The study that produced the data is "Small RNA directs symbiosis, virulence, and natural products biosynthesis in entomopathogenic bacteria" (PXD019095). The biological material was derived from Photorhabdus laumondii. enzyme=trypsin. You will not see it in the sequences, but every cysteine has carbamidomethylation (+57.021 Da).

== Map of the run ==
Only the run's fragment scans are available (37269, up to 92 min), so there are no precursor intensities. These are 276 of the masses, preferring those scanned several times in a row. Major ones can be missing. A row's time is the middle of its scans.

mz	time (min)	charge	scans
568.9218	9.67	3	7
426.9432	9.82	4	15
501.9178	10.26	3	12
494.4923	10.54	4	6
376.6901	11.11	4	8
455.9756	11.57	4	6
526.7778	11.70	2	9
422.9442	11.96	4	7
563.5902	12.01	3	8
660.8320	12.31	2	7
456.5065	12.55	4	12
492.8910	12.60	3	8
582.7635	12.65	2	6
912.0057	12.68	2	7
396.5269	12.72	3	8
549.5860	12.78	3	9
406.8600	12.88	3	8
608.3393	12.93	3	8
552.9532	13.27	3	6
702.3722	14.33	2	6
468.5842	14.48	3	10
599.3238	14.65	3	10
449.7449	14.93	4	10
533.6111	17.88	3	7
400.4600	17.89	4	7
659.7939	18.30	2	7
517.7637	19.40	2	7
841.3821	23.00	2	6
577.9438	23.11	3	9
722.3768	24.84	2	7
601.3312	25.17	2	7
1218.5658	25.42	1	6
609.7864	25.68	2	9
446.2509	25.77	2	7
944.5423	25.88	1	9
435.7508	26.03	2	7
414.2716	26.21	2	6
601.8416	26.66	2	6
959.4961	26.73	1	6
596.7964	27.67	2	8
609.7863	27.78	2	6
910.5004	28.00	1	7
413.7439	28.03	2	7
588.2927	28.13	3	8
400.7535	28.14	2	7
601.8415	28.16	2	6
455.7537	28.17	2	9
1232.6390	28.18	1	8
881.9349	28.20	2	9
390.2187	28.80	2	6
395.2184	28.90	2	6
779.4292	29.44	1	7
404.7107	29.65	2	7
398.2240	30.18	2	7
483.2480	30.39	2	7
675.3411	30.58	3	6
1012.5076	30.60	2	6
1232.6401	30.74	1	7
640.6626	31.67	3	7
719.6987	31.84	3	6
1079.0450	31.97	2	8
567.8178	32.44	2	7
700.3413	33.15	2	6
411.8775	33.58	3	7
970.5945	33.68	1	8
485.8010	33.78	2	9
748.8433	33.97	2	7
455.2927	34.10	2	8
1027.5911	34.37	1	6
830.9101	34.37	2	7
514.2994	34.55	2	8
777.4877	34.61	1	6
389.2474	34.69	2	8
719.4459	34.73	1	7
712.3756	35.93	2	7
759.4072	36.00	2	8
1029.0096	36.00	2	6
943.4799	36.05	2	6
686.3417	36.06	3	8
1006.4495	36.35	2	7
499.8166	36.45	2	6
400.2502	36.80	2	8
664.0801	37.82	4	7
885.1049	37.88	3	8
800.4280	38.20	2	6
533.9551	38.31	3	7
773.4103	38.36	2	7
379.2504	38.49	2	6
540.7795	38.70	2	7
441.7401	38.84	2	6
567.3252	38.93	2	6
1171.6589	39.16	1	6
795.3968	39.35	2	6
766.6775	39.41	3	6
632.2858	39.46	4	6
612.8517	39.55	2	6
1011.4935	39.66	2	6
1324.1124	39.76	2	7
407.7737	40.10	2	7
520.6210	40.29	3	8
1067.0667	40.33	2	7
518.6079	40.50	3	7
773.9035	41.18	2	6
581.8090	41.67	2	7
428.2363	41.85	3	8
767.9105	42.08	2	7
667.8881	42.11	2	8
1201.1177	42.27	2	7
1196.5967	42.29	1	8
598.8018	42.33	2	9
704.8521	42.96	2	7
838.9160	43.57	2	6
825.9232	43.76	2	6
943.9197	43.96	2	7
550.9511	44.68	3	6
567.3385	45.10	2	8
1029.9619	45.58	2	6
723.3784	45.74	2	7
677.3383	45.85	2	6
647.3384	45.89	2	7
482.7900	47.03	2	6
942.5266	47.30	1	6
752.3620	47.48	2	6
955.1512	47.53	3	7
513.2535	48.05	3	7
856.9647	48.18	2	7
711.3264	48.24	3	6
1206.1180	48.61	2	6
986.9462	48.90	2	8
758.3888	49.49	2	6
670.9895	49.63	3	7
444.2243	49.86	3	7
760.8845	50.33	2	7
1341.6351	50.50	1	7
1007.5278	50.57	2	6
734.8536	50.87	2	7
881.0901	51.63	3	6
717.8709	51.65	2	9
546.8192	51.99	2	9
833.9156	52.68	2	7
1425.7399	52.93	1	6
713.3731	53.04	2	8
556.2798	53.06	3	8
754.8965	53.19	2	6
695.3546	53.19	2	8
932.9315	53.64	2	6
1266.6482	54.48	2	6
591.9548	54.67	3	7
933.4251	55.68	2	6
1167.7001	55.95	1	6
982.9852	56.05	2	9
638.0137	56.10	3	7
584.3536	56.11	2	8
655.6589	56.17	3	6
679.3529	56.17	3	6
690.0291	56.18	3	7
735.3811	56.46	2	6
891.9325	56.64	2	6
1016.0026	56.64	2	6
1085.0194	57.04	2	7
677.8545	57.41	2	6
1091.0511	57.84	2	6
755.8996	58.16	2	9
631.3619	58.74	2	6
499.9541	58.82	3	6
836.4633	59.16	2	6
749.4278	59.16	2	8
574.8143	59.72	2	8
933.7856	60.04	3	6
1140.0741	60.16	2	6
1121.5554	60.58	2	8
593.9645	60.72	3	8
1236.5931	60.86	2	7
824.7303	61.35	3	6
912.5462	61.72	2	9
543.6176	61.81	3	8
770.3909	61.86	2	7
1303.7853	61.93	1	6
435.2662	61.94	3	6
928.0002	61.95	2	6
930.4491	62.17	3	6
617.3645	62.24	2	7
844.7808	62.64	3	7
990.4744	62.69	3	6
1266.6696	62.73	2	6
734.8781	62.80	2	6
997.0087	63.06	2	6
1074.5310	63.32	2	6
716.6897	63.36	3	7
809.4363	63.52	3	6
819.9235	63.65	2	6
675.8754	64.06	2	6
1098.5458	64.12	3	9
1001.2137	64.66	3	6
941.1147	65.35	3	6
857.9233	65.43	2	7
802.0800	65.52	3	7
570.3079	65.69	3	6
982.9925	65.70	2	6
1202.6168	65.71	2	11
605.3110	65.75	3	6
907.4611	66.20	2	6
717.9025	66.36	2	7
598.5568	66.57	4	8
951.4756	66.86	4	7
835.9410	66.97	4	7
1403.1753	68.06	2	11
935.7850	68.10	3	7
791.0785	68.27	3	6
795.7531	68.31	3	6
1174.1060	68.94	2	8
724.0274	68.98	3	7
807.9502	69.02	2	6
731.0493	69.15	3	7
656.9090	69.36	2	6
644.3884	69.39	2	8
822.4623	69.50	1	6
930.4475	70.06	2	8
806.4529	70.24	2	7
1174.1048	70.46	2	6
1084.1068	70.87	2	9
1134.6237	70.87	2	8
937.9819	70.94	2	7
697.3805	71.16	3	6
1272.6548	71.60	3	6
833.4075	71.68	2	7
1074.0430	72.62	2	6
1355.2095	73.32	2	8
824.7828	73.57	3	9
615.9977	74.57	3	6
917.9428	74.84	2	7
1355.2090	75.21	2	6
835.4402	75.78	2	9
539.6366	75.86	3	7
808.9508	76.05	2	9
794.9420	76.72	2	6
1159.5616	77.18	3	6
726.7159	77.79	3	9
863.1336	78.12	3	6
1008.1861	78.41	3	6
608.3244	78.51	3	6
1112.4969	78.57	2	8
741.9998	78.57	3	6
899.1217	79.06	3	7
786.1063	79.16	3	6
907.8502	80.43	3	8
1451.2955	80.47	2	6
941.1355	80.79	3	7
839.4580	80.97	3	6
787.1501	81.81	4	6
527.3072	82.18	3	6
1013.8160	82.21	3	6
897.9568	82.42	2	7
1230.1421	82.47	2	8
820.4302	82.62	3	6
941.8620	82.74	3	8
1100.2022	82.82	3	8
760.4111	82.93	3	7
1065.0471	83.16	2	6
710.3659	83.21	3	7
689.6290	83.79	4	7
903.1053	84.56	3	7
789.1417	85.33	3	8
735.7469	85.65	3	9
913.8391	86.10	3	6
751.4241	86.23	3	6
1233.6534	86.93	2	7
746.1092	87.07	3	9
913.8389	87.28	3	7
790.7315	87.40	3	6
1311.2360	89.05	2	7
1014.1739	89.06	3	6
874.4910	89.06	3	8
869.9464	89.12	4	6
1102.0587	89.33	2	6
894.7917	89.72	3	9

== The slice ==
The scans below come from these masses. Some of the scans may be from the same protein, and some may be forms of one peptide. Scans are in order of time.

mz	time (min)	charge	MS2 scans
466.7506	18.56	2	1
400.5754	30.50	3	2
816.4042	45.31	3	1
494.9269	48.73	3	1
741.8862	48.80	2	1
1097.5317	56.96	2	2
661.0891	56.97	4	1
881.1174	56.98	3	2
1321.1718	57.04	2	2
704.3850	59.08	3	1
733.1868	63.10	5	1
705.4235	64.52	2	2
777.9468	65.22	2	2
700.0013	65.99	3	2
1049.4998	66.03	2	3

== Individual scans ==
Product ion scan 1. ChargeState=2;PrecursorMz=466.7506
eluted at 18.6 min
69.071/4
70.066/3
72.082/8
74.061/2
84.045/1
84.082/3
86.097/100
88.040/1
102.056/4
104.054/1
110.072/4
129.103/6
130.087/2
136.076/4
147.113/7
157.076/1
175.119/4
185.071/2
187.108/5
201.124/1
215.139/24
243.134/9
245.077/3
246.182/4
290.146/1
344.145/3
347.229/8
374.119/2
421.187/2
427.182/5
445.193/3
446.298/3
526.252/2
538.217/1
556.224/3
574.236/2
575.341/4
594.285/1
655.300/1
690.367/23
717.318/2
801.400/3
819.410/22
Peak identities:
immonium V	72.08
immonium T	74.06
immonium E-18	84.05
immonium K-17	84.08
immonium L/I	86.10
immonium D	88.04
immonium E	102.06
y1-18	129.10
y1-17	130.09
y1	147.11
int VT	201.12
a2	215.14
b2	243.13
int ED	245.08
y2	246.18
int DEV	344.15
y3	347.23
int EDE	374.12
int DEVT	445.19
y4	446.30
y5	575.34
y6	690.37
y7-18	801.40
y7	819.41
Peptide candidates: {"IEDEVTVK": "confident, 99%"}

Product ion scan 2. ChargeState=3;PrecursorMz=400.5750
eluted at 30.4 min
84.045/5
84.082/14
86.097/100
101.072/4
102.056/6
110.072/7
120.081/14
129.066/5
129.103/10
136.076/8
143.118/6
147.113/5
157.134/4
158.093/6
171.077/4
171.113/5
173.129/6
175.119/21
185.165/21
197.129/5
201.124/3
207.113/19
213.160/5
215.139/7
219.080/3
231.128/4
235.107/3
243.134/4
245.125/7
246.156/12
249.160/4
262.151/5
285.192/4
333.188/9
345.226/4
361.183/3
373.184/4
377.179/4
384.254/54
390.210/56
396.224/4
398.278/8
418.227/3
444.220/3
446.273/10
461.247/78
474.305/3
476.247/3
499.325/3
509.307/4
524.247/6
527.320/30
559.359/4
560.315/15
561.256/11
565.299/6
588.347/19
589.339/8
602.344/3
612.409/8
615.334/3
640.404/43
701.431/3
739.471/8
Peak identities:
immonium E-18	84.05
immonium K-17	84.08
immonium L/I	86.10
int AG-28	101.07
immonium E	102.06
int AG	129.07
int VA-28	143.12
y1-17	158.09
int VA	171.11
y1	175.12
int VI-28	185.17
int VI	213.16
int IE-28	215.14
y5^2	231.13
int IE	243.13
y2-17	245.13
y2	262.15
b3	285.19
y3	333.19
y4-17	373.18
y4	390.21
b4	398.28
y5-17	444.22
y5	461.25
a5	499.33
b5-18	509.31
b5	527.32
y6	560.32
a6	612.41
b6	640.40
b7	739.47
Peptide candidates: {"KGVIEIVAGASR": "confident, 99%"}

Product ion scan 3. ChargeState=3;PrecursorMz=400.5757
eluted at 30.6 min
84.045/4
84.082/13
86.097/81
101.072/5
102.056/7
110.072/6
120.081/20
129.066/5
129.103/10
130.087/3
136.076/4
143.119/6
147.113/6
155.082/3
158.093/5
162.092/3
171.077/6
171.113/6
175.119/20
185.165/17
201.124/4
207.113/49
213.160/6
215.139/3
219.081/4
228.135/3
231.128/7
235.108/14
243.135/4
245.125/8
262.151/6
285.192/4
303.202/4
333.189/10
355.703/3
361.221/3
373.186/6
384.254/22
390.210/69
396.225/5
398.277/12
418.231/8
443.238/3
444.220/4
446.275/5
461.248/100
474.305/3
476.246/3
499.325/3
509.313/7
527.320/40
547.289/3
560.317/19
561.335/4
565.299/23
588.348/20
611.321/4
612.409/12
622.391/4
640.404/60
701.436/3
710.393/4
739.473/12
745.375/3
Same precursor as scan 2 and at about the same time. Recurring here: that scan's b7, y1, y2, y3, y4, y5, y5^2 and y6.
Peak identities:
immonium E-18	84.05
immonium K-17	84.08
immonium L/I	86.10
int AG-28	101.07
immonium E	102.06
int AG	129.07
int VA-28	143.12
y1-17	158.09
int VA	171.11
y1	175.12
int VI-28	185.17
int VI	213.16
int IE-28	215.14
int VAG	228.14
y5^2	231.13
int IE	243.14
y2-17	245.13
y2	262.15
b3	285.19
y3	333.19
y4-17	373.19
y4	390.21
b4	398.28
y5-18	443.24
y5-17	444.22
y5	461.25
a5	499.33
b5-18	509.31
b5	527.32
y6	560.32
a6	612.41
b6-18	622.39
b6	640.40
b7	739.47
Peptide candidates: {"KGVIEIVAGASR": "confident, 99%"}

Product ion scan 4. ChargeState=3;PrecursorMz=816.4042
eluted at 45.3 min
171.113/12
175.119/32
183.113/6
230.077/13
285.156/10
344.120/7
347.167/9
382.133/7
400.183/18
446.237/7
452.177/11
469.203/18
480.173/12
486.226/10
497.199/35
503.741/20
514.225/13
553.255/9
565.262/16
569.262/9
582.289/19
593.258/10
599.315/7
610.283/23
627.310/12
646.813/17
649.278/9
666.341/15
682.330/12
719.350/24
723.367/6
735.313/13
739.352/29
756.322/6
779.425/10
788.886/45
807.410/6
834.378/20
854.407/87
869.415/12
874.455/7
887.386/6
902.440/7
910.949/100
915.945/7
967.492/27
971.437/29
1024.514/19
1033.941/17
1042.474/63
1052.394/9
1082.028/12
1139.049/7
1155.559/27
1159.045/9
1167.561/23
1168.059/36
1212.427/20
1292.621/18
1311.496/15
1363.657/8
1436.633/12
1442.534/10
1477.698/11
Peak identities:
b2	171.11
y1	175.12
int ND	230.08
b3	285.16
int NDN	344.12
y3	347.17
b4	400.18
y4	446.24
y8^2	486.23
b5-17	497.20
b5	514.23
a6	599.32
b6-17	610.28
b6	627.31
y12^2	682.33
y6	719.35
b7-17	723.37
y13^2	739.35
y14^2	788.89
b15^2	807.41
y7	834.38
y15^2	854.41
y16-17^2	902.44
y16^2	910.95
y17^2	967.49
y8	971.44
y18^2	1024.51
y9	1042.47
y19^2	1082.03
y20^2	1139.05
y21-17^2	1159.05
y21^2	1167.56
y21^2 isotope	1168.06
y12	1363.66
y13	1477.70
Peptide candidates: {"IGNDNLLMVNAHIAHDCIVGDR": "confident, 99%"}

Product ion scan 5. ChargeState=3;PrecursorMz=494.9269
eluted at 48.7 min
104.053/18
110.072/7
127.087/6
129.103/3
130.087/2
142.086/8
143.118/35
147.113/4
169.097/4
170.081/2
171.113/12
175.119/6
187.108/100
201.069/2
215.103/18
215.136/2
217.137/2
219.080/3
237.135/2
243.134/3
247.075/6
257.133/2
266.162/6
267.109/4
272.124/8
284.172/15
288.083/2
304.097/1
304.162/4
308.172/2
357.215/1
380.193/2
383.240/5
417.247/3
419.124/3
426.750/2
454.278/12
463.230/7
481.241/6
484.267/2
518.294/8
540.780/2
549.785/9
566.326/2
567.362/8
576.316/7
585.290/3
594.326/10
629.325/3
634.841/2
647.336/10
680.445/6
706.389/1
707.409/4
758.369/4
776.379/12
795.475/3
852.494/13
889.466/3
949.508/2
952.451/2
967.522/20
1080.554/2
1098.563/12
Peak identities:
immonium M	104.05
immonium H	110.07
y1-18	129.10
y1-17	130.09
int GI-28	143.12
y1	147.11
int GI	171.11
a2	187.11
b2	215.10
int MD-28	219.08
int VH	237.14
int MD	247.08
y2-18	266.16
b3	272.12
y2	284.17
int DGD	288.08
int MDG	304.10
int AVH	308.17
y3	383.24
int MDGD	419.12
y8^2	426.75
y4	454.28
y9^2	484.27
y10-18^2	540.78
y10^2	549.79
y5	567.36
y12^2	634.84
y6	680.45
y7	795.48
y8	852.49
y9-18	949.51
y9	967.52
y10-18	1080.55
y10	1098.56
Peptide candidates: {"DVGIMDGDLLAVHK": "confident, 99%"}

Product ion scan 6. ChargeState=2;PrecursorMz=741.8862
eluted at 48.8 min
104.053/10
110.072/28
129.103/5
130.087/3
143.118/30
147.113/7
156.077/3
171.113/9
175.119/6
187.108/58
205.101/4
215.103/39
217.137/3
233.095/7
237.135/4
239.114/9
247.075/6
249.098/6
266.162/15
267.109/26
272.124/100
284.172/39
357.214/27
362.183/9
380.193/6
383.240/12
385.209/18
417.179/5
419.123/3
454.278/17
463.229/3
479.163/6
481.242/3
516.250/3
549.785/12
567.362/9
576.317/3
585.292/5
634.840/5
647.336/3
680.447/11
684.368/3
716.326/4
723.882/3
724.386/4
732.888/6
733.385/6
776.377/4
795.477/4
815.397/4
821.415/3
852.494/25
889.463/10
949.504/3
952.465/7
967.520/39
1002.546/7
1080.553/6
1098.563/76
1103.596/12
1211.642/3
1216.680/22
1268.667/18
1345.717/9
The same neutral mass as scan 5, in a different charge state and at about the same time. Recurring here: that scan's y5, y6, y7, y8, y9, y10, y10^2 and y12^2.
Peak identities:
immonium M	104.05
immonium H	110.07
y1-18	129.10
y1-17	130.09
int GI-28	143.12
y1	147.11
int GI	171.11
a2	187.11
b2	215.10
int VH	237.14
int MD	247.08
y2-18	266.16
b3	272.12
y2	284.17
a4	357.21
y3	383.24
b4	385.21
int GIMD	417.18
int MDGD	419.12
y4	454.28
b5	516.25
y10^2	549.79
y5	567.36
y12^2	634.84
y6	680.45
y13^2	684.37
y7	795.48
y8	852.49
y9-18	949.50
y9	967.52
y10-18	1080.55
y10	1098.56
y11	1211.64
y12	1268.67
Peptide candidates: {"DVGIMDGDLLAVHK": "confident, 99%"}
Looks chimeric with: HELTILEETLER [z=2] - y1 175.12, b2 267.11, b3 380.19, b4 481.24, y5 647.34, y6 776.38, y7 889.46, y8 1002.55, y9 1103.60, y10 1216.68, y11 1345.72

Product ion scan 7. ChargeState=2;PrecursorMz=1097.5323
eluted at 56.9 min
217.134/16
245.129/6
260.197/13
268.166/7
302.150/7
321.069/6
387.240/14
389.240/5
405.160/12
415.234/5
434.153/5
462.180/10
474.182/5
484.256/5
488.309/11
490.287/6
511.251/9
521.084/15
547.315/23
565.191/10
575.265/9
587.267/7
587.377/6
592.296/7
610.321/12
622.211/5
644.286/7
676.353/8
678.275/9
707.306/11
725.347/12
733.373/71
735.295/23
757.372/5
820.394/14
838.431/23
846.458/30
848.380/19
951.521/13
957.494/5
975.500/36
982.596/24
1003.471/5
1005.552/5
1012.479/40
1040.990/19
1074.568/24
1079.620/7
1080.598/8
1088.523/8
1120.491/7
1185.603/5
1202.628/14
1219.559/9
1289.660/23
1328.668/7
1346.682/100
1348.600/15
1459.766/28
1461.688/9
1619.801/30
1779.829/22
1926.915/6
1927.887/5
Peak identities:
int PF-28	217.13
int PF	245.13
y2	260.20
b3	268.17
int GPF	302.15
int CC	321.07
a4	387.24
y3	389.24
int PFC	405.16
b4	415.23
int CCI	434.15
int GPFC	462.18
y4	490.29
int PFCC	565.19
b5	575.27
y6	676.35
int PFCCI	678.28
a6	707.31
y7	733.37
b6	735.30
a7	820.39
y8	846.46
b7	848.38
y9-18	957.49
y9	975.50
y18-18^2	1003.47
y18^2	1012.48
y19^2	1040.99
y10	1074.57
prec-18^2	1088.52
b10	1120.49
y11-17	1185.60
y11	1202.63
b11	1219.56
y12	1289.66
y13-18	1328.67
y13	1346.68
b12	1348.60
y14	1459.77
b13	1461.69
y15	1619.80
y16	1779.83
Peptide candidates: {"IGPFCCIGSQVEIGEGTELK": "confident, 99%"}

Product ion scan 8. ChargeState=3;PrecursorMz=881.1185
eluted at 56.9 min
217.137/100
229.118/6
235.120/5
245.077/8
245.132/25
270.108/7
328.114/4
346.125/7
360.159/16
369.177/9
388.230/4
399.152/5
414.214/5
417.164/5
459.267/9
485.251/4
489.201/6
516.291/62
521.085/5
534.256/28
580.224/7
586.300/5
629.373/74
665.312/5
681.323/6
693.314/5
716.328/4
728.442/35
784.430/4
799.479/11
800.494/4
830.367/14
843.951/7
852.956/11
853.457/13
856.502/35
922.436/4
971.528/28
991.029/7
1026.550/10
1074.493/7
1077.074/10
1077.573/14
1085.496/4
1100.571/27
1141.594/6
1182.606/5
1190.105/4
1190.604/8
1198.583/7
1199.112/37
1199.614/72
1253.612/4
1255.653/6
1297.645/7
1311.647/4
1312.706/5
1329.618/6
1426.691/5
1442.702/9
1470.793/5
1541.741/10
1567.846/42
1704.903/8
Peak identities:
a2	217.14
int ID	229.12
int HP	235.12
int DE	245.08
b2	245.13
int DET-18	328.11
int DET	346.13
b3	360.16
y3	388.23
int YIH	414.21
int DETA	417.16
y4	459.27
int AYIH	485.25
b4	489.20
y5	516.29
y6	629.37
b12^2	665.31
y7	728.44
y16^2	784.43
y8	799.48
y8 isotope	800.49
y17-18^2	843.95
y17^2	852.96
y17^2 isotope	853.46
y9	856.50
y10	971.53
y19^2	991.03
y20^2	1026.55
b9	1074.49
y21^2	1077.07
y21^2 isotope	1077.57
y11	1100.57
y22^2	1141.59
y12-17	1182.61
y23-18^2	1190.11
y23-17^2	1190.60
y23^2	1199.11
y23^2 isotope	1199.61
y24^2	1255.65
b12	1329.62
b13	1442.70
y15	1470.79
y16	1567.85
y17	1704.90
Peptide candidates: {"MIDETAYIHPSAIVEDGAVIGANVR": "confident, 99%"}

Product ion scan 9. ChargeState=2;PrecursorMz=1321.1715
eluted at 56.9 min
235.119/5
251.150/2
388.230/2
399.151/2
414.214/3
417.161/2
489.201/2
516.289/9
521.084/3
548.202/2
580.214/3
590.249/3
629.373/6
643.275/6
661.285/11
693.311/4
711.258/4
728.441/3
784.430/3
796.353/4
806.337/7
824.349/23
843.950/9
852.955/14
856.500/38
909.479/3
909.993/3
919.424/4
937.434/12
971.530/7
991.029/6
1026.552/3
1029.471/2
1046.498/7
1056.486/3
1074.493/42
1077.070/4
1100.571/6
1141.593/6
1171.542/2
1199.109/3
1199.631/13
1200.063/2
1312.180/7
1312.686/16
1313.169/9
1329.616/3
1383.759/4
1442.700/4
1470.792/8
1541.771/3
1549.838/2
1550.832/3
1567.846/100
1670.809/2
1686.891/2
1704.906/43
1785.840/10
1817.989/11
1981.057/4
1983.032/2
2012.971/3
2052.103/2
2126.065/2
The same neutral mass as scan 8, in a different charge state and at about the same time. Shared peaks include that scan's y16^2, y17, y17^2, y19^2, y20^2, y21^2, y22^2 and y23^2.
Peak identities:
int HP	235.12
int IH	251.15
y3	388.23
int YIH	414.21
int DETA	417.16
b4	489.20
y5	516.29
b5	590.25
y6	629.37
b6-18	643.28
b6	661.29
y7	728.44
y16^2	784.43
a7	796.35
b7-18	806.34
b7	824.35
y17-18^2	843.95
y17^2	852.96
y9	856.50
b8-18	919.42
b8	937.43
y10	971.53
y19^2	991.03
y20^2	1026.55
a9	1046.50
b9-18	1056.49
b9	1074.49
y21^2	1077.07
y11	1100.57
y22^2	1141.59
b10	1171.54
y23^2	1199.11
y12	1199.63
b12	1329.62
y14	1383.76
b13	1442.70
y15	1470.79
b14	1541.77
y16-18	1549.84
y16-17	1550.83
y16	1567.85
b15	1670.81
y17-18	1686.89
y17	1704.91
b16	1785.84
y18	1817.99
y19	1981.06
b19	2012.97
y20	2052.10
b20	2126.07
Peptide candidates: {"MIDETAYIHPSAIVEDGAVIGANVR": "confident, 99%"}

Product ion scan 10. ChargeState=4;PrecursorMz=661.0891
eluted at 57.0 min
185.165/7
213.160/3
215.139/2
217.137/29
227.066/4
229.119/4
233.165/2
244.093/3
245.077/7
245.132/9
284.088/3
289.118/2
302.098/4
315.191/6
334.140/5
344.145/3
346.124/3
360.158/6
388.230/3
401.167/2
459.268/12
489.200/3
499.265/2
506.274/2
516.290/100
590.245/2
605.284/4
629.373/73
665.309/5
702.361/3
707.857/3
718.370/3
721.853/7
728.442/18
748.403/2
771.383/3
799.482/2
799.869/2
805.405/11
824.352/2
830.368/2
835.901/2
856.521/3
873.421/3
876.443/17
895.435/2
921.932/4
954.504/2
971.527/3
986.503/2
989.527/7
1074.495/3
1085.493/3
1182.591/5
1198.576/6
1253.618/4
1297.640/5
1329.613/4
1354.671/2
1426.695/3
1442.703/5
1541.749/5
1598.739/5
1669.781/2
The same neutral mass as scan 9, in a different charge state and at about the same time. The peaks in common include scan 9's b12, b13, b14, y3, y5, y6, y7 and y10.
Peak identities:
int IV-28	185.17
int IV	213.16
a2	217.14
int DE-18	227.07
int ID	229.12
int DGA	244.09
int DE	245.08
b2	245.13
int EDG-18	284.09
int EDG	302.10
y6^2	315.19
int VED	344.15
int DET	346.12
b3	360.16
y3	388.23
int VEDG	401.17
y4	459.27
b4	489.20
y5-17	499.27
y5	516.29
b5	590.25
y6	629.37
b12^2	665.31
b13^2	721.85
y7	728.44
b14^2	771.38
y8	799.48
b7	824.35
b15^2	835.90
b17^2	921.93
y10-17	954.50
y10	971.53
b9	1074.50
b12	1329.61
b13	1442.70
b14	1541.75
Peptide candidates: {"MIDETAYIHPSAIVEDGAVIGANVR": "confident, 99%"}

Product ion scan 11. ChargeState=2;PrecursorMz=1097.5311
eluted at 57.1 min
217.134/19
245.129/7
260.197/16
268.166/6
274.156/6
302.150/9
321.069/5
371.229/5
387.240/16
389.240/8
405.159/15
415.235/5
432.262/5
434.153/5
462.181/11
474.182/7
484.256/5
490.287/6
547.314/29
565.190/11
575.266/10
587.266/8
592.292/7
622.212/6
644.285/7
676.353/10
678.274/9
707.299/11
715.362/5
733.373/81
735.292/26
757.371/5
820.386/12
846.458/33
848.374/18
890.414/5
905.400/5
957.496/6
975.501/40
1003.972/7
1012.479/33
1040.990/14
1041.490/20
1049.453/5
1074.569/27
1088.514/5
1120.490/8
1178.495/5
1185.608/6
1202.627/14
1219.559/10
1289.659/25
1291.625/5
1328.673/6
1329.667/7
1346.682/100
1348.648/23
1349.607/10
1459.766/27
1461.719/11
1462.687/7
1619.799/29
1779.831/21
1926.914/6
The same precursor as scan 7 and at about the same time. Recurring here: that scan's y11, y12, y13, y14, y15, y16, y18^2 and y19^2.
Peak identities:
int PF-28	217.13
int PF	245.13
y2	260.20
b3	268.17
int GPF	302.15
int CC	321.07
y3-18	371.23
a4	387.24
y3	389.24
int PFC	405.16
b4	415.24
int CCI	434.15
int GPFC	462.18
y4	490.29
y5	547.31
int PFCC	565.19
b5	575.27
y6	676.35
int PFCCI	678.27
a6	707.30
y7-18	715.36
y7	733.37
b6	735.29
a7	820.39
y8	846.46
b7	848.37
y16^2	890.41
b8	905.40
y9-18	957.50
y9	975.50
y18-17^2	1003.97
y18^2	1012.48
y19^2	1040.99
y19^2 isotope	1041.49
y10	1074.57
b10	1120.49
y11-17	1185.61
y11	1202.63
b11	1219.56
y12	1289.66
y13-18	1328.67
y13-17	1329.67
y13	1346.68
y14	1459.77
y15	1619.80
y16	1779.83
Peptide candidates: {"IGPFCCIGSQVEIGEGTELK": "confident, 99%"}

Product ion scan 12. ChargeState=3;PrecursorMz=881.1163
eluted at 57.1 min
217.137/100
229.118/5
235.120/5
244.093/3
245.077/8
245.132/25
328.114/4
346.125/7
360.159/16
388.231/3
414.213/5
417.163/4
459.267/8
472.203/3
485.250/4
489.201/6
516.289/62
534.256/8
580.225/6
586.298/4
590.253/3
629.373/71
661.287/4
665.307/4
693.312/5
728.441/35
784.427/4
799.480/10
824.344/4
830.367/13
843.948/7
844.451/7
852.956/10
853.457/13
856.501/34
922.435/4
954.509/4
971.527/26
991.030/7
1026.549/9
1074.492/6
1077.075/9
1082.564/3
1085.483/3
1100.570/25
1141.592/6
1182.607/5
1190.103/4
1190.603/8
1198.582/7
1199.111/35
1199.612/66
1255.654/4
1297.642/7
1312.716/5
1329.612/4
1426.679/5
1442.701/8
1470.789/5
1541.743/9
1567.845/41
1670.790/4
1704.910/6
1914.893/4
The same neutral mass as scan 10, at another charge and at about the same time. Recurring here: scan 10's b13, y3, y4, y5, y6, y7, y8 and y10.
Peak identities:
a2	217.14
int ID	229.12
int HP	235.12
int DGA	244.09
int DE	245.08
b2	245.13
int DET-18	328.11
int DET	346.13
b3	360.16
y3	388.23
int YIH	414.21
int DETA	417.16
y4	459.27
int AYIH	485.25
b4	489.20
y5	516.29
b5	590.25
y6	629.37
b6	661.29
b12^2	665.31
y7	728.44
y16^2	784.43
y8	799.48
b7	824.34
y17-18^2	843.95
y17-18^2 isotope	844.45
y17^2	852.96
y17^2 isotope	853.46
y9	856.50
y10-17	954.51
y10	971.53
y19^2	991.03
y20^2	1026.55
b9	1074.49
y21^2	1077.08
y11-18	1082.56
y11	1100.57
y22^2	1141.59
y12-17	1182.61
y23-18^2	1190.10
y23-17^2	1190.60
y23^2	1199.11
y23^2 isotope	1199.61
y24^2	1255.65
y13	1312.72
b12	1329.61
b13	1442.70
y15	1470.79
y16	1567.85
y17	1704.91
Peptide candidates: {"MIDETAYIHPSAIVEDGAVIGANVR": "confident, 99%"}

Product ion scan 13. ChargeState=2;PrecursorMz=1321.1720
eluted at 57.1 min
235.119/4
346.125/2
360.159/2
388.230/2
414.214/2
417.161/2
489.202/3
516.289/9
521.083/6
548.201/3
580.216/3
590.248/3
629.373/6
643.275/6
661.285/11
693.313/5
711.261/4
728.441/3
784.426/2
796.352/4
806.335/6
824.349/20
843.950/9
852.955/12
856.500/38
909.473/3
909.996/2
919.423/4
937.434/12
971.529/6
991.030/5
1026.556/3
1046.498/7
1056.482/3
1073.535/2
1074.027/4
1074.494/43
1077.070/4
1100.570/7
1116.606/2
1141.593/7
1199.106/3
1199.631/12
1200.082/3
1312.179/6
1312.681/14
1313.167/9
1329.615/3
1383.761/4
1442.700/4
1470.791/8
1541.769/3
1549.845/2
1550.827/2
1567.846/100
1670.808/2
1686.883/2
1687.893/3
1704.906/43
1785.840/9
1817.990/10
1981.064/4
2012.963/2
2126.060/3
Same precursor as scan 9 and at about the same time. The peaks in common include that scan's y17^2, y18, y19, y19^2, y20^2, y21^2, y22^2 and y23^2.
Peak identities:
int HP	235.12
int DET	346.13
b3	360.16
y3	388.23
int YIH	414.21
int DETA	417.16
b4	489.20
y5	516.29
b5	590.25
y6	629.37
b6-18	643.28
b6	661.29
y7	728.44
y16^2	784.43
a7	796.35
b7-18	806.34
b7	824.35
y17-18^2	843.95
y17^2	852.96
y9	856.50
b8-18	919.42
b8	937.43
y10	971.53
y19^2	991.03
y20^2	1026.56
a9	1046.50
b9-18	1056.48
b9	1074.49
y21^2	1077.07
y11	1100.57
y22^2	1141.59
y23^2	1199.11
y12	1199.63
b12	1329.62
y14	1383.76
b13	1442.70
y15	1470.79
b14	1541.77
y16-18	1549.85
y16-17	1550.83
y16	1567.85
b15	1670.81
y17-18	1686.88
y17-18 isotope	1687.89
y17	1704.91
b16	1785.84
y18	1817.99
y19	1981.06
b19	2012.96
b20	2126.06
Peptide candidates: {"MIDETAYIHPSAIVEDGAVIGANVR": "confident, 99%"}

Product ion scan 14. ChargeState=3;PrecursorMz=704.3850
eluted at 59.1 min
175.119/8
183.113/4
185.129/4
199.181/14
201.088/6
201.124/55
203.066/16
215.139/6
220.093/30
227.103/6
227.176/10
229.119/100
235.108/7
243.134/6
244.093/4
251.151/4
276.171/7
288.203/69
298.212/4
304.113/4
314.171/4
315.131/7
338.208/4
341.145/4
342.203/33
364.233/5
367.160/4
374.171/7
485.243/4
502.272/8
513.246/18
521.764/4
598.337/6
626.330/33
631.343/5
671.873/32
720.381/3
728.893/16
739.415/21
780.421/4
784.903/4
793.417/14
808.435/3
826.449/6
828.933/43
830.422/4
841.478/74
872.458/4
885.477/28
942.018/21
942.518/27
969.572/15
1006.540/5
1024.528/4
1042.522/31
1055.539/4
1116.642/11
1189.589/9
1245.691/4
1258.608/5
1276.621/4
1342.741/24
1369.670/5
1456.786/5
Peak identities:
y1	175.12
int LA	185.13
int LL-28	199.18
int AE	201.09
a2	201.12
int EL-28	215.14
int PE	227.10
int LL	227.18
b2	229.12
int EL	243.13
int EN	244.09
int FK	276.17
y2	288.20
int LLA	298.21
int LAE	314.17
int AEN	315.13
int ENP	341.15
b3	342.20
int PEF	374.17
int PEFK	502.27
y5	631.34
y11^2	671.87
y12-17^2	720.38
y12^2	728.89
y13-17^2	784.90
y13^2	793.42
y14^2	828.93
y7	841.48
y15^2	885.48
y16^2	942.02
y16^2 isotope	942.52
y8	969.57
y17^2	1006.54
y9	1116.64
y10	1245.69
y11	1342.74
y12	1456.79
Peptide candidates: {"VELLAENPEFKPIEVDLR": "confident, 99%"}

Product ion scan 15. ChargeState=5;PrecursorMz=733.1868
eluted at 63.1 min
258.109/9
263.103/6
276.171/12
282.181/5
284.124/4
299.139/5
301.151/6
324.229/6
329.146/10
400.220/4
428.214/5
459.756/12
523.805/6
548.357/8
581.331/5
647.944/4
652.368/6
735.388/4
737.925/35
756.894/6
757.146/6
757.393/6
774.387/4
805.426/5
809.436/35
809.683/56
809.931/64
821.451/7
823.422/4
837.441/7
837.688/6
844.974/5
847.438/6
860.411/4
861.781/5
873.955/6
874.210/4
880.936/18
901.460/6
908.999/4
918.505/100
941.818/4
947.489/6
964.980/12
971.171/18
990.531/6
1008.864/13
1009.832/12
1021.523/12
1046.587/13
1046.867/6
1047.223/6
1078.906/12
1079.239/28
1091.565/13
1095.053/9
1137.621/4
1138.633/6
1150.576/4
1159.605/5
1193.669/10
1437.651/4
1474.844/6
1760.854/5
Peak identities:
int AGE	258.11
int PAL	282.18
int GEP	284.12
int PLL	324.23
int AQE	329.15
a5	400.22
b5	428.21
y8^2	459.76
y9^2	523.81
y4	548.36
int PLLAQE	652.37
y19^3	735.39
y13^2	737.93
y7	821.45
y15^2	844.97
y22^3	861.78
y16^2	909.00
y8	918.51
y24^3	947.49
y25^3	971.17
y17^2	990.53
y26^3	1008.86
y9	1046.59
y28^3	1078.91
y28^3 isotope	1079.24
y10	1193.67
y13	1474.84
Peptide candidates: {"VAAGEPLLAQEHIESHYQVDPALFKPSADFLLR": "fairly confident, 90%"}

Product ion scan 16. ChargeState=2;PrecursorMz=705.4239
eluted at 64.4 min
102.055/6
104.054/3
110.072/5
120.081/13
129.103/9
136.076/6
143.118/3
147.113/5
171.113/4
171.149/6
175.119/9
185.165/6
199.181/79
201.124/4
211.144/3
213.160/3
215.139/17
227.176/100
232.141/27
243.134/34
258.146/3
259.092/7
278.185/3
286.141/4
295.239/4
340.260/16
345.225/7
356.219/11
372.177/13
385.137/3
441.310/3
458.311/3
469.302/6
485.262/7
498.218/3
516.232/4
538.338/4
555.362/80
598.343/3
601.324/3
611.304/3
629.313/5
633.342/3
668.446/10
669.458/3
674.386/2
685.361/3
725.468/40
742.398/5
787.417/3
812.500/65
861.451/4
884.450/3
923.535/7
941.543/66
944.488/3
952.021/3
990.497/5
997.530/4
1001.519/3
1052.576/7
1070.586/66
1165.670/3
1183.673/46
Peak identities:
immonium E	102.06
int GL-28	143.12
int GL	171.11
y1	175.12
a2	199.18
int LP	211.14
int LE-28	215.14
b2	227.18
y2	232.14
int LE	243.13
int SGL	258.15
int EE	259.09
b3	340.26
y3	345.23
int LLE	356.22
int LEE	372.18
a4	441.31
y4	458.31
b4	469.30
int LLEE	485.26
y5-17	538.34
y5	555.36
b5	598.34
y6	668.45
y6 isotope	669.46
y7	725.47
b7	742.40
y8	812.50
y9-18	923.54
y9	941.54
y10-18	1052.58
y10	1070.59
y11-18	1165.67
y11	1183.67
Peptide candidates: {"LLLEESGLPLIGR": "confident, 99%"}

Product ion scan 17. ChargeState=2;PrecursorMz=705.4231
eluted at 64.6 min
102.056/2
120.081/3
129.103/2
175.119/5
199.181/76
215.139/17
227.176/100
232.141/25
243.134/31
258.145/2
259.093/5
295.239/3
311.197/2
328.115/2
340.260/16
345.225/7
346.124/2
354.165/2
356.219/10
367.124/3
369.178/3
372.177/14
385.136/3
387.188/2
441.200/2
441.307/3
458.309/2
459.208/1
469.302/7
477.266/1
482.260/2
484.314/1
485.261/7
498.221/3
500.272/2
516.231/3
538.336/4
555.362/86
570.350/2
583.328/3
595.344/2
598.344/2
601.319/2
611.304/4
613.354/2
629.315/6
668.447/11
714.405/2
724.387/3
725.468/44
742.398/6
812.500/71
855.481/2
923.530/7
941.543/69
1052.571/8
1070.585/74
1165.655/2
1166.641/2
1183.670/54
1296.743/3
The same precursor as scan 16 and at about the same time. Recurring here: that scan's y4, y5, y6, y7, y8, y9, y10 and y11.
Peak identities:
immonium E	102.06
y1	175.12
a2	199.18
int LE-28	215.14
b2	227.18
y2	232.14
int LE	243.13
int SGL	258.15
int EE	259.09
int EES-18	328.12
b3	340.26
y3	345.23
int EES	346.12
int LEE-18	354.17
int LLE	356.22
int LEE	372.18
int ESGL	387.19
a4	441.31
y4	458.31
int LEES	459.21
b4	469.30
int LLEE	485.26
y5-17	538.34
y5	555.36
a5	570.35
y11-18^2	583.33
b5	598.34
y6	668.45
a7	714.41
b7-18	724.39
y7	725.47
b7	742.40
y8	812.50
b8	855.48
y9-18	923.53
y9	941.54
y10-18	1052.57
y10	1070.59
y11-18	1165.66
y11-17	1166.64
y11	1183.67
y12	1296.74
Peptide candidates: {"LLLEESGLPLIGR": "confident, 99%"}

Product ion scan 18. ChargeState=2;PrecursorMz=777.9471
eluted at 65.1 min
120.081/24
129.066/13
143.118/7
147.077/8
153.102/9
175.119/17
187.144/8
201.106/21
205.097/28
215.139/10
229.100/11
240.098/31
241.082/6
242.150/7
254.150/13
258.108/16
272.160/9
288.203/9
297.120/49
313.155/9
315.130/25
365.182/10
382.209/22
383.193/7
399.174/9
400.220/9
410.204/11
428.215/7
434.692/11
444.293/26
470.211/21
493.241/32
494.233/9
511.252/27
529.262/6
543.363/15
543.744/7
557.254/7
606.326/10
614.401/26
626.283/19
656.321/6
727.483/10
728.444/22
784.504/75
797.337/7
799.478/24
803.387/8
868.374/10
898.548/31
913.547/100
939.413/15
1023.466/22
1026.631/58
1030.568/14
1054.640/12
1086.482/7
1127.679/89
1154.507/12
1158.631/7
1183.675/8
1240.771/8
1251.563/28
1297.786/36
Peak identities:
y1	175.12
int LT-28	187.14
int LT	215.14
b2-18	240.10
b2-17	241.08
int GLT-18	254.15
b2	258.11
int GLT	272.16
y2	288.20
b3-18	297.12
b3	315.13
a4	400.22
b4-18	410.20
b4	428.22
y4	444.29
b5-18	511.25
b5	529.26
y5	543.36
y6	614.40
y7	727.48
y8	784.50
y9	913.55
y10	1026.63
y11	1127.68
y12	1240.77
y13	1297.79
Peptide candidates: {"EQGLTIEGLAVGVIR": "confident, 99%"}
Looks chimeric with: AAVEEGVVAGGGVALVR [z=2] - b3 242.15, b6 557.25, b7 656.32, y8 728.44, y9 799.48, y10 898.55, y12 1054.64, y13 1183.68

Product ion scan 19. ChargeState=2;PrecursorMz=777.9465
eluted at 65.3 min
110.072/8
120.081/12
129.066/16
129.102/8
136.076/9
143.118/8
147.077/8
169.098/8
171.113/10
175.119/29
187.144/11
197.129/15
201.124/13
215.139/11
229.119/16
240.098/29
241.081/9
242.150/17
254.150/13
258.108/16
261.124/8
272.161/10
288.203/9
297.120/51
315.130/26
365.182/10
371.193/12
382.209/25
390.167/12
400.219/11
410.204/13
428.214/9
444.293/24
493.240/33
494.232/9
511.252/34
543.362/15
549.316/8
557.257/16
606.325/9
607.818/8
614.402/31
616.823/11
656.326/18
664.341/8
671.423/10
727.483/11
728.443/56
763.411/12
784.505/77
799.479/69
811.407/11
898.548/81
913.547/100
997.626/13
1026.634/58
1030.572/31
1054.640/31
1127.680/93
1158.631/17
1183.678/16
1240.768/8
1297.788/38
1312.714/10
Same precursor as scan 18 and at about the same time. Recurring here: scan 18's y6, y7, y8, y9, y10, y11, y12 and y13.
Peak identities:
int GL-28	143.12
int GL	171.11
y1	175.12
int LT-28	187.14
int LT-18	197.13
int LT	215.14
b2-18	240.10
b2-17	241.08
int GLT-18	254.15
b2	258.11
int GLT	272.16
y2	288.20
b3-18	297.12
b3	315.13
a4	400.22
b4-18	410.20
b4	428.21
y4	444.29
b5-18	511.25
y5	543.36
y6	614.40
y7	727.48
y8	784.51
y9	913.55
y10	1026.63
y11	1127.68
y12	1240.77
y13	1297.79
Peptide candidates: {"EQGLTIEGLAVGVIR": "confident, 99%"}
Looks chimeric with: AAVEEGVVAGGGVALVR [z=2] - b3 242.15, b4 371.19, b6 557.26, b7 656.33, y7 671.42, y8 728.44, y9 799.48, y10 898.55, y11 997.63, y12 1054.64, y13 1183.68, y14 1312.71

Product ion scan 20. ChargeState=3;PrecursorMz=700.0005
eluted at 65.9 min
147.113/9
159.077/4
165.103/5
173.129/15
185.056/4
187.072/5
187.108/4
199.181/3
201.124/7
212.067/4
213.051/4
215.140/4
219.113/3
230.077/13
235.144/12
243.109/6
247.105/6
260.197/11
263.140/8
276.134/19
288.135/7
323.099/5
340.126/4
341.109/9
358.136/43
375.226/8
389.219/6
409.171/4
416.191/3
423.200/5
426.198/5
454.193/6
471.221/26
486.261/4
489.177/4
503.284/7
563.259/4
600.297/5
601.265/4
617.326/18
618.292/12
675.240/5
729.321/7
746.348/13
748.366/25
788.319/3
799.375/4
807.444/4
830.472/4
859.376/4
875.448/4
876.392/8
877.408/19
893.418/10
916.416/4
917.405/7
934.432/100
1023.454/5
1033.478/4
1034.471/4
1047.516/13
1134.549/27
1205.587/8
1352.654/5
Peak identities:
y1	147.11
int AS	159.08
int SI-28	173.13
int GE	187.07
int SI	201.12
b2-18	212.07
b2-17	213.05
int FA	219.11
b2	230.08
int NQ	243.11
y2	260.20
int FQ	276.13
b3-18	340.13
b3-17	341.11
b3	358.14
y3	375.23
int QIF	389.22
int FQF	423.20
b4-17	454.19
b4	471.22
y4-17	486.26
int MNQD	489.18
y4	503.28
b5-17	601.27
y5	617.33
b5	618.29
b6-17	729.32
b6	746.35
y6	748.37
b7-17	876.39
y7	877.41
b7	893.42
y8-18	916.42
y8-17	917.41
y8	934.43
b9-18	1033.48
b9-18 isotope	1034.47
y9	1047.52
y10	1134.55
y11	1205.59
y12	1352.65
Peptide candidates: {"DNQIFQFASIGEMNQDLK": "confident, 99%"}

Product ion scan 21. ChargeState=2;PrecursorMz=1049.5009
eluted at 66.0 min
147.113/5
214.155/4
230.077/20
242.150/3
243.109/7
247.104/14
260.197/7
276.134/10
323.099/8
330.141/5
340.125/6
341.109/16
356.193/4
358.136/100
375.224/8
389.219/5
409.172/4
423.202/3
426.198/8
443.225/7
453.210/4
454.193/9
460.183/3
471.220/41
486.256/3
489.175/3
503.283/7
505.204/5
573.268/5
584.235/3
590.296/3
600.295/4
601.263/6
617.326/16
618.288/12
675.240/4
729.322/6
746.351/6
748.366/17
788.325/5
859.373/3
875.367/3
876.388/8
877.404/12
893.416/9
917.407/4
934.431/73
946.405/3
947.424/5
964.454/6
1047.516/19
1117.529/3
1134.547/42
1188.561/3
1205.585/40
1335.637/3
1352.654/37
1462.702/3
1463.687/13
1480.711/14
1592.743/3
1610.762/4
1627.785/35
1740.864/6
Same neutral mass as scan 20, in a different charge state and at about the same time. Shared peaks include scan 20's y5, y6, y7, y8, y9, y10, y11 and y12.
Peak identities:
y1	147.11
int QI-28	214.16
b2	230.08
int QI	242.15
int NQ	243.11
y2	260.20
int FQ	276.13
a3	330.14
b3-18	340.13
b3-17	341.11
int NQI	356.19
b3	358.14
y3	375.22
int QIF	389.22
int FQF	423.20
a4	443.23
b4-18	453.21
b4-17	454.19
b4	471.22
y4-17	486.26
int MNQD	489.18
y4	503.28
a5	590.30
b5-17	601.26
y5	617.33
b5	618.29
b6-17	729.32
b6	746.35
y6	748.37
b7-17	876.39
y7	877.40
b7	893.42
y8-17	917.41
y8	934.43
b8-17	947.42
b8	964.45
y9	1047.52
y10-17	1117.53
y10	1134.55
y11-17	1188.56
y11	1205.59
y12-17	1335.64
y12	1352.65
y13-18	1462.70
y13	1480.71
y14-17	1610.76
y14	1627.79
y15	1740.86
Peptide candidates: {"DNQIFQFASIGEMNQDLK": "confident, 99%"}

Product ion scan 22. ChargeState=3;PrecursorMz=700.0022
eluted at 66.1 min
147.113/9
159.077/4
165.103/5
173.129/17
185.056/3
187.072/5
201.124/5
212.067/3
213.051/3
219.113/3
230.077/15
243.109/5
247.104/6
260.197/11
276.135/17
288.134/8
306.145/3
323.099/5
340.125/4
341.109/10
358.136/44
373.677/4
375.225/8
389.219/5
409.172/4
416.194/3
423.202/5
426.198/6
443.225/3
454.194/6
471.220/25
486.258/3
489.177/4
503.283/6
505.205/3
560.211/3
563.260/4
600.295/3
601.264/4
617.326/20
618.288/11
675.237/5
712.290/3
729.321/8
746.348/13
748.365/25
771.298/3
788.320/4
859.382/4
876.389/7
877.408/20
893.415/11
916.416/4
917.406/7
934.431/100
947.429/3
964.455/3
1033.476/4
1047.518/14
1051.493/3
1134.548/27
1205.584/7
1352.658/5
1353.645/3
Same neutral mass as scan 21, at another charge and at about the same time. Recurring here: scan 21's y5, y6, y7, y8, y9, y10, y11 and y12.
Peak identities:
y1	147.11
int AS	159.08
int SI-28	173.13
int GE	187.07
int SI	201.12
b2-18	212.07
b2-17	213.05
int FA	219.11
b2	230.08
int NQ	243.11
y2	260.20
int FQ	276.14
int FAS-18	288.13
int FAS	306.15
b3-18	340.13
b3-17	341.11
b3	358.14
y3	375.23
int QIF	389.22
int FQF	423.20
a4	443.23
b4-17	454.19
b4	471.22
y4-17	486.26
int MNQD	489.18
y4	503.28
b5-17	601.26
y5	617.33
b5	618.29
b6-17	729.32
b6	746.35
y6	748.37
b7-17	876.39
y7	877.41
b7	893.42
y8-18	916.42
y8-17	917.41
y8	934.43
b8-17	947.43
b8	964.46
b9-18	1033.48
y9	1047.52
b9	1051.49
y10	1134.55
y11	1205.58
y12	1352.66
y12 isotope	1353.65
Peptide candidates: {"DNQIFQFASIGEMNQDLK": "confident, 99%"}

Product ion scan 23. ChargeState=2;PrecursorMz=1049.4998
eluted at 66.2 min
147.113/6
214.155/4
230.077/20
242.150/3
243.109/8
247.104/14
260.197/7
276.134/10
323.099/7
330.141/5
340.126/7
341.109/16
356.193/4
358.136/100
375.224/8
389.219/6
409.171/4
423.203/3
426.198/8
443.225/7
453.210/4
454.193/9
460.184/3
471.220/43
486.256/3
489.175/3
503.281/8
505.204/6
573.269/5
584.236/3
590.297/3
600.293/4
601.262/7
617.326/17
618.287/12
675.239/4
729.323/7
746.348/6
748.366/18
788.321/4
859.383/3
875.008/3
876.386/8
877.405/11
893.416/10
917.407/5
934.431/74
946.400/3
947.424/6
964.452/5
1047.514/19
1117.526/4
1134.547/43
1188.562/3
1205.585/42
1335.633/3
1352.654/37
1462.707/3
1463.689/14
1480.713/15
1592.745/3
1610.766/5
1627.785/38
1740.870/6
Same neutral mass as scan 22, in a different charge state and at about the same time. Recurring here: scan 22's y5, y6, y7, y8, y9, y10, y11 and y12.
Peak identities:
y1	147.11
int QI-28	214.16
b2	230.08
int QI	242.15
int NQ	243.11
y2	260.20
int FQ	276.13
a3	330.14
b3-18	340.13
b3-17	341.11
int NQI	356.19
b3	358.14
y3	375.22
int QIF	389.22
int FQF	423.20
a4	443.23
b4-18	453.21
b4-17	454.19
b4	471.22
y4-17	486.26
int MNQD	489.18
y4	503.28
a5	590.30
b5-17	601.26
y5	617.33
b5	618.29
b6-17	729.32
b6	746.35
y6	748.37
b7-17	876.39
y7	877.41
b7	893.42
y8-17	917.41
y8	934.43
b8-17	947.42
b8	964.45
y9	1047.51
y10-17	1117.53
y10	1134.55
y11-17	1188.56
y11	1205.59
y12-17	1335.63
y12	1352.65
y13-18	1462.71
y13	1480.71
y14-17	1610.77
y14	1627.79
y15	1740.87
Peptide candidates: {"DNQIFQFASIGEMNQDLK": "confident, 99%"}

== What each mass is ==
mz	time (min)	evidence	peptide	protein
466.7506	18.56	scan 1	IEDEVTVK	lexA
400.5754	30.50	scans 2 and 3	KGVIEIVAGASR	lexA
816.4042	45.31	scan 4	IGNDNLLMVNAHIAHDCIVGDR	lpxA
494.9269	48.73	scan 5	DVGIMDGDLLAVHK	lexA
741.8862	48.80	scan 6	DVGIMDGDLLAVHK	lexA
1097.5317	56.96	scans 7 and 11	IGPFCCIGSQVEIGEGTELK	lpxA
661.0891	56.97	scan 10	MIDETAYIHPSAIVEDGAVIGANVR	lpxA
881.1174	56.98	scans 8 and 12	MIDETAYIHPSAIVEDGAVIGANVR	lpxA
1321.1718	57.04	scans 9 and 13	MIDETAYIHPSAIVEDGAVIGANVR	lpxA
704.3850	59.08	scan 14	VELLAENPEFKPIEVDLR	lexA
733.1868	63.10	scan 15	VAAGEPLLAQEHIESHYQVDPALFKPSADFLLR	lexA
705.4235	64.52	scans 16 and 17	LLLEESGLPLIGR	lexA
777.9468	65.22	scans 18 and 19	EQGLTIEGLAVGVIR	lexA
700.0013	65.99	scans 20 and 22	DNQIFQFASIGEMNQDLK	lpxA
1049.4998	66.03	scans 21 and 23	DNQIFQFASIGEMNQDLK	lpxA

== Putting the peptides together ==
- Scans 1, 2, 3, 5, 6, 14, 15, 16, 17, 18 and 19: 7 peptides of LexA repressor (lexA, Q7MZB8). These scans cover residues 53-64, 68-113, 121-134, 148-155 and 164-196 of its 201 residues.
- Scans 4, 7, 8, 9, 10, 11, 12, 13, 20, 21, 22 and 23: 4 peptides of Acyl-[acyl-carrier-protein]--UDP-N-acetylglucosamine O-acyltransferase (lpxA, Q7N8N5). These scans cover residues 1-45, 59-76 and 111-132 of its 262 residues.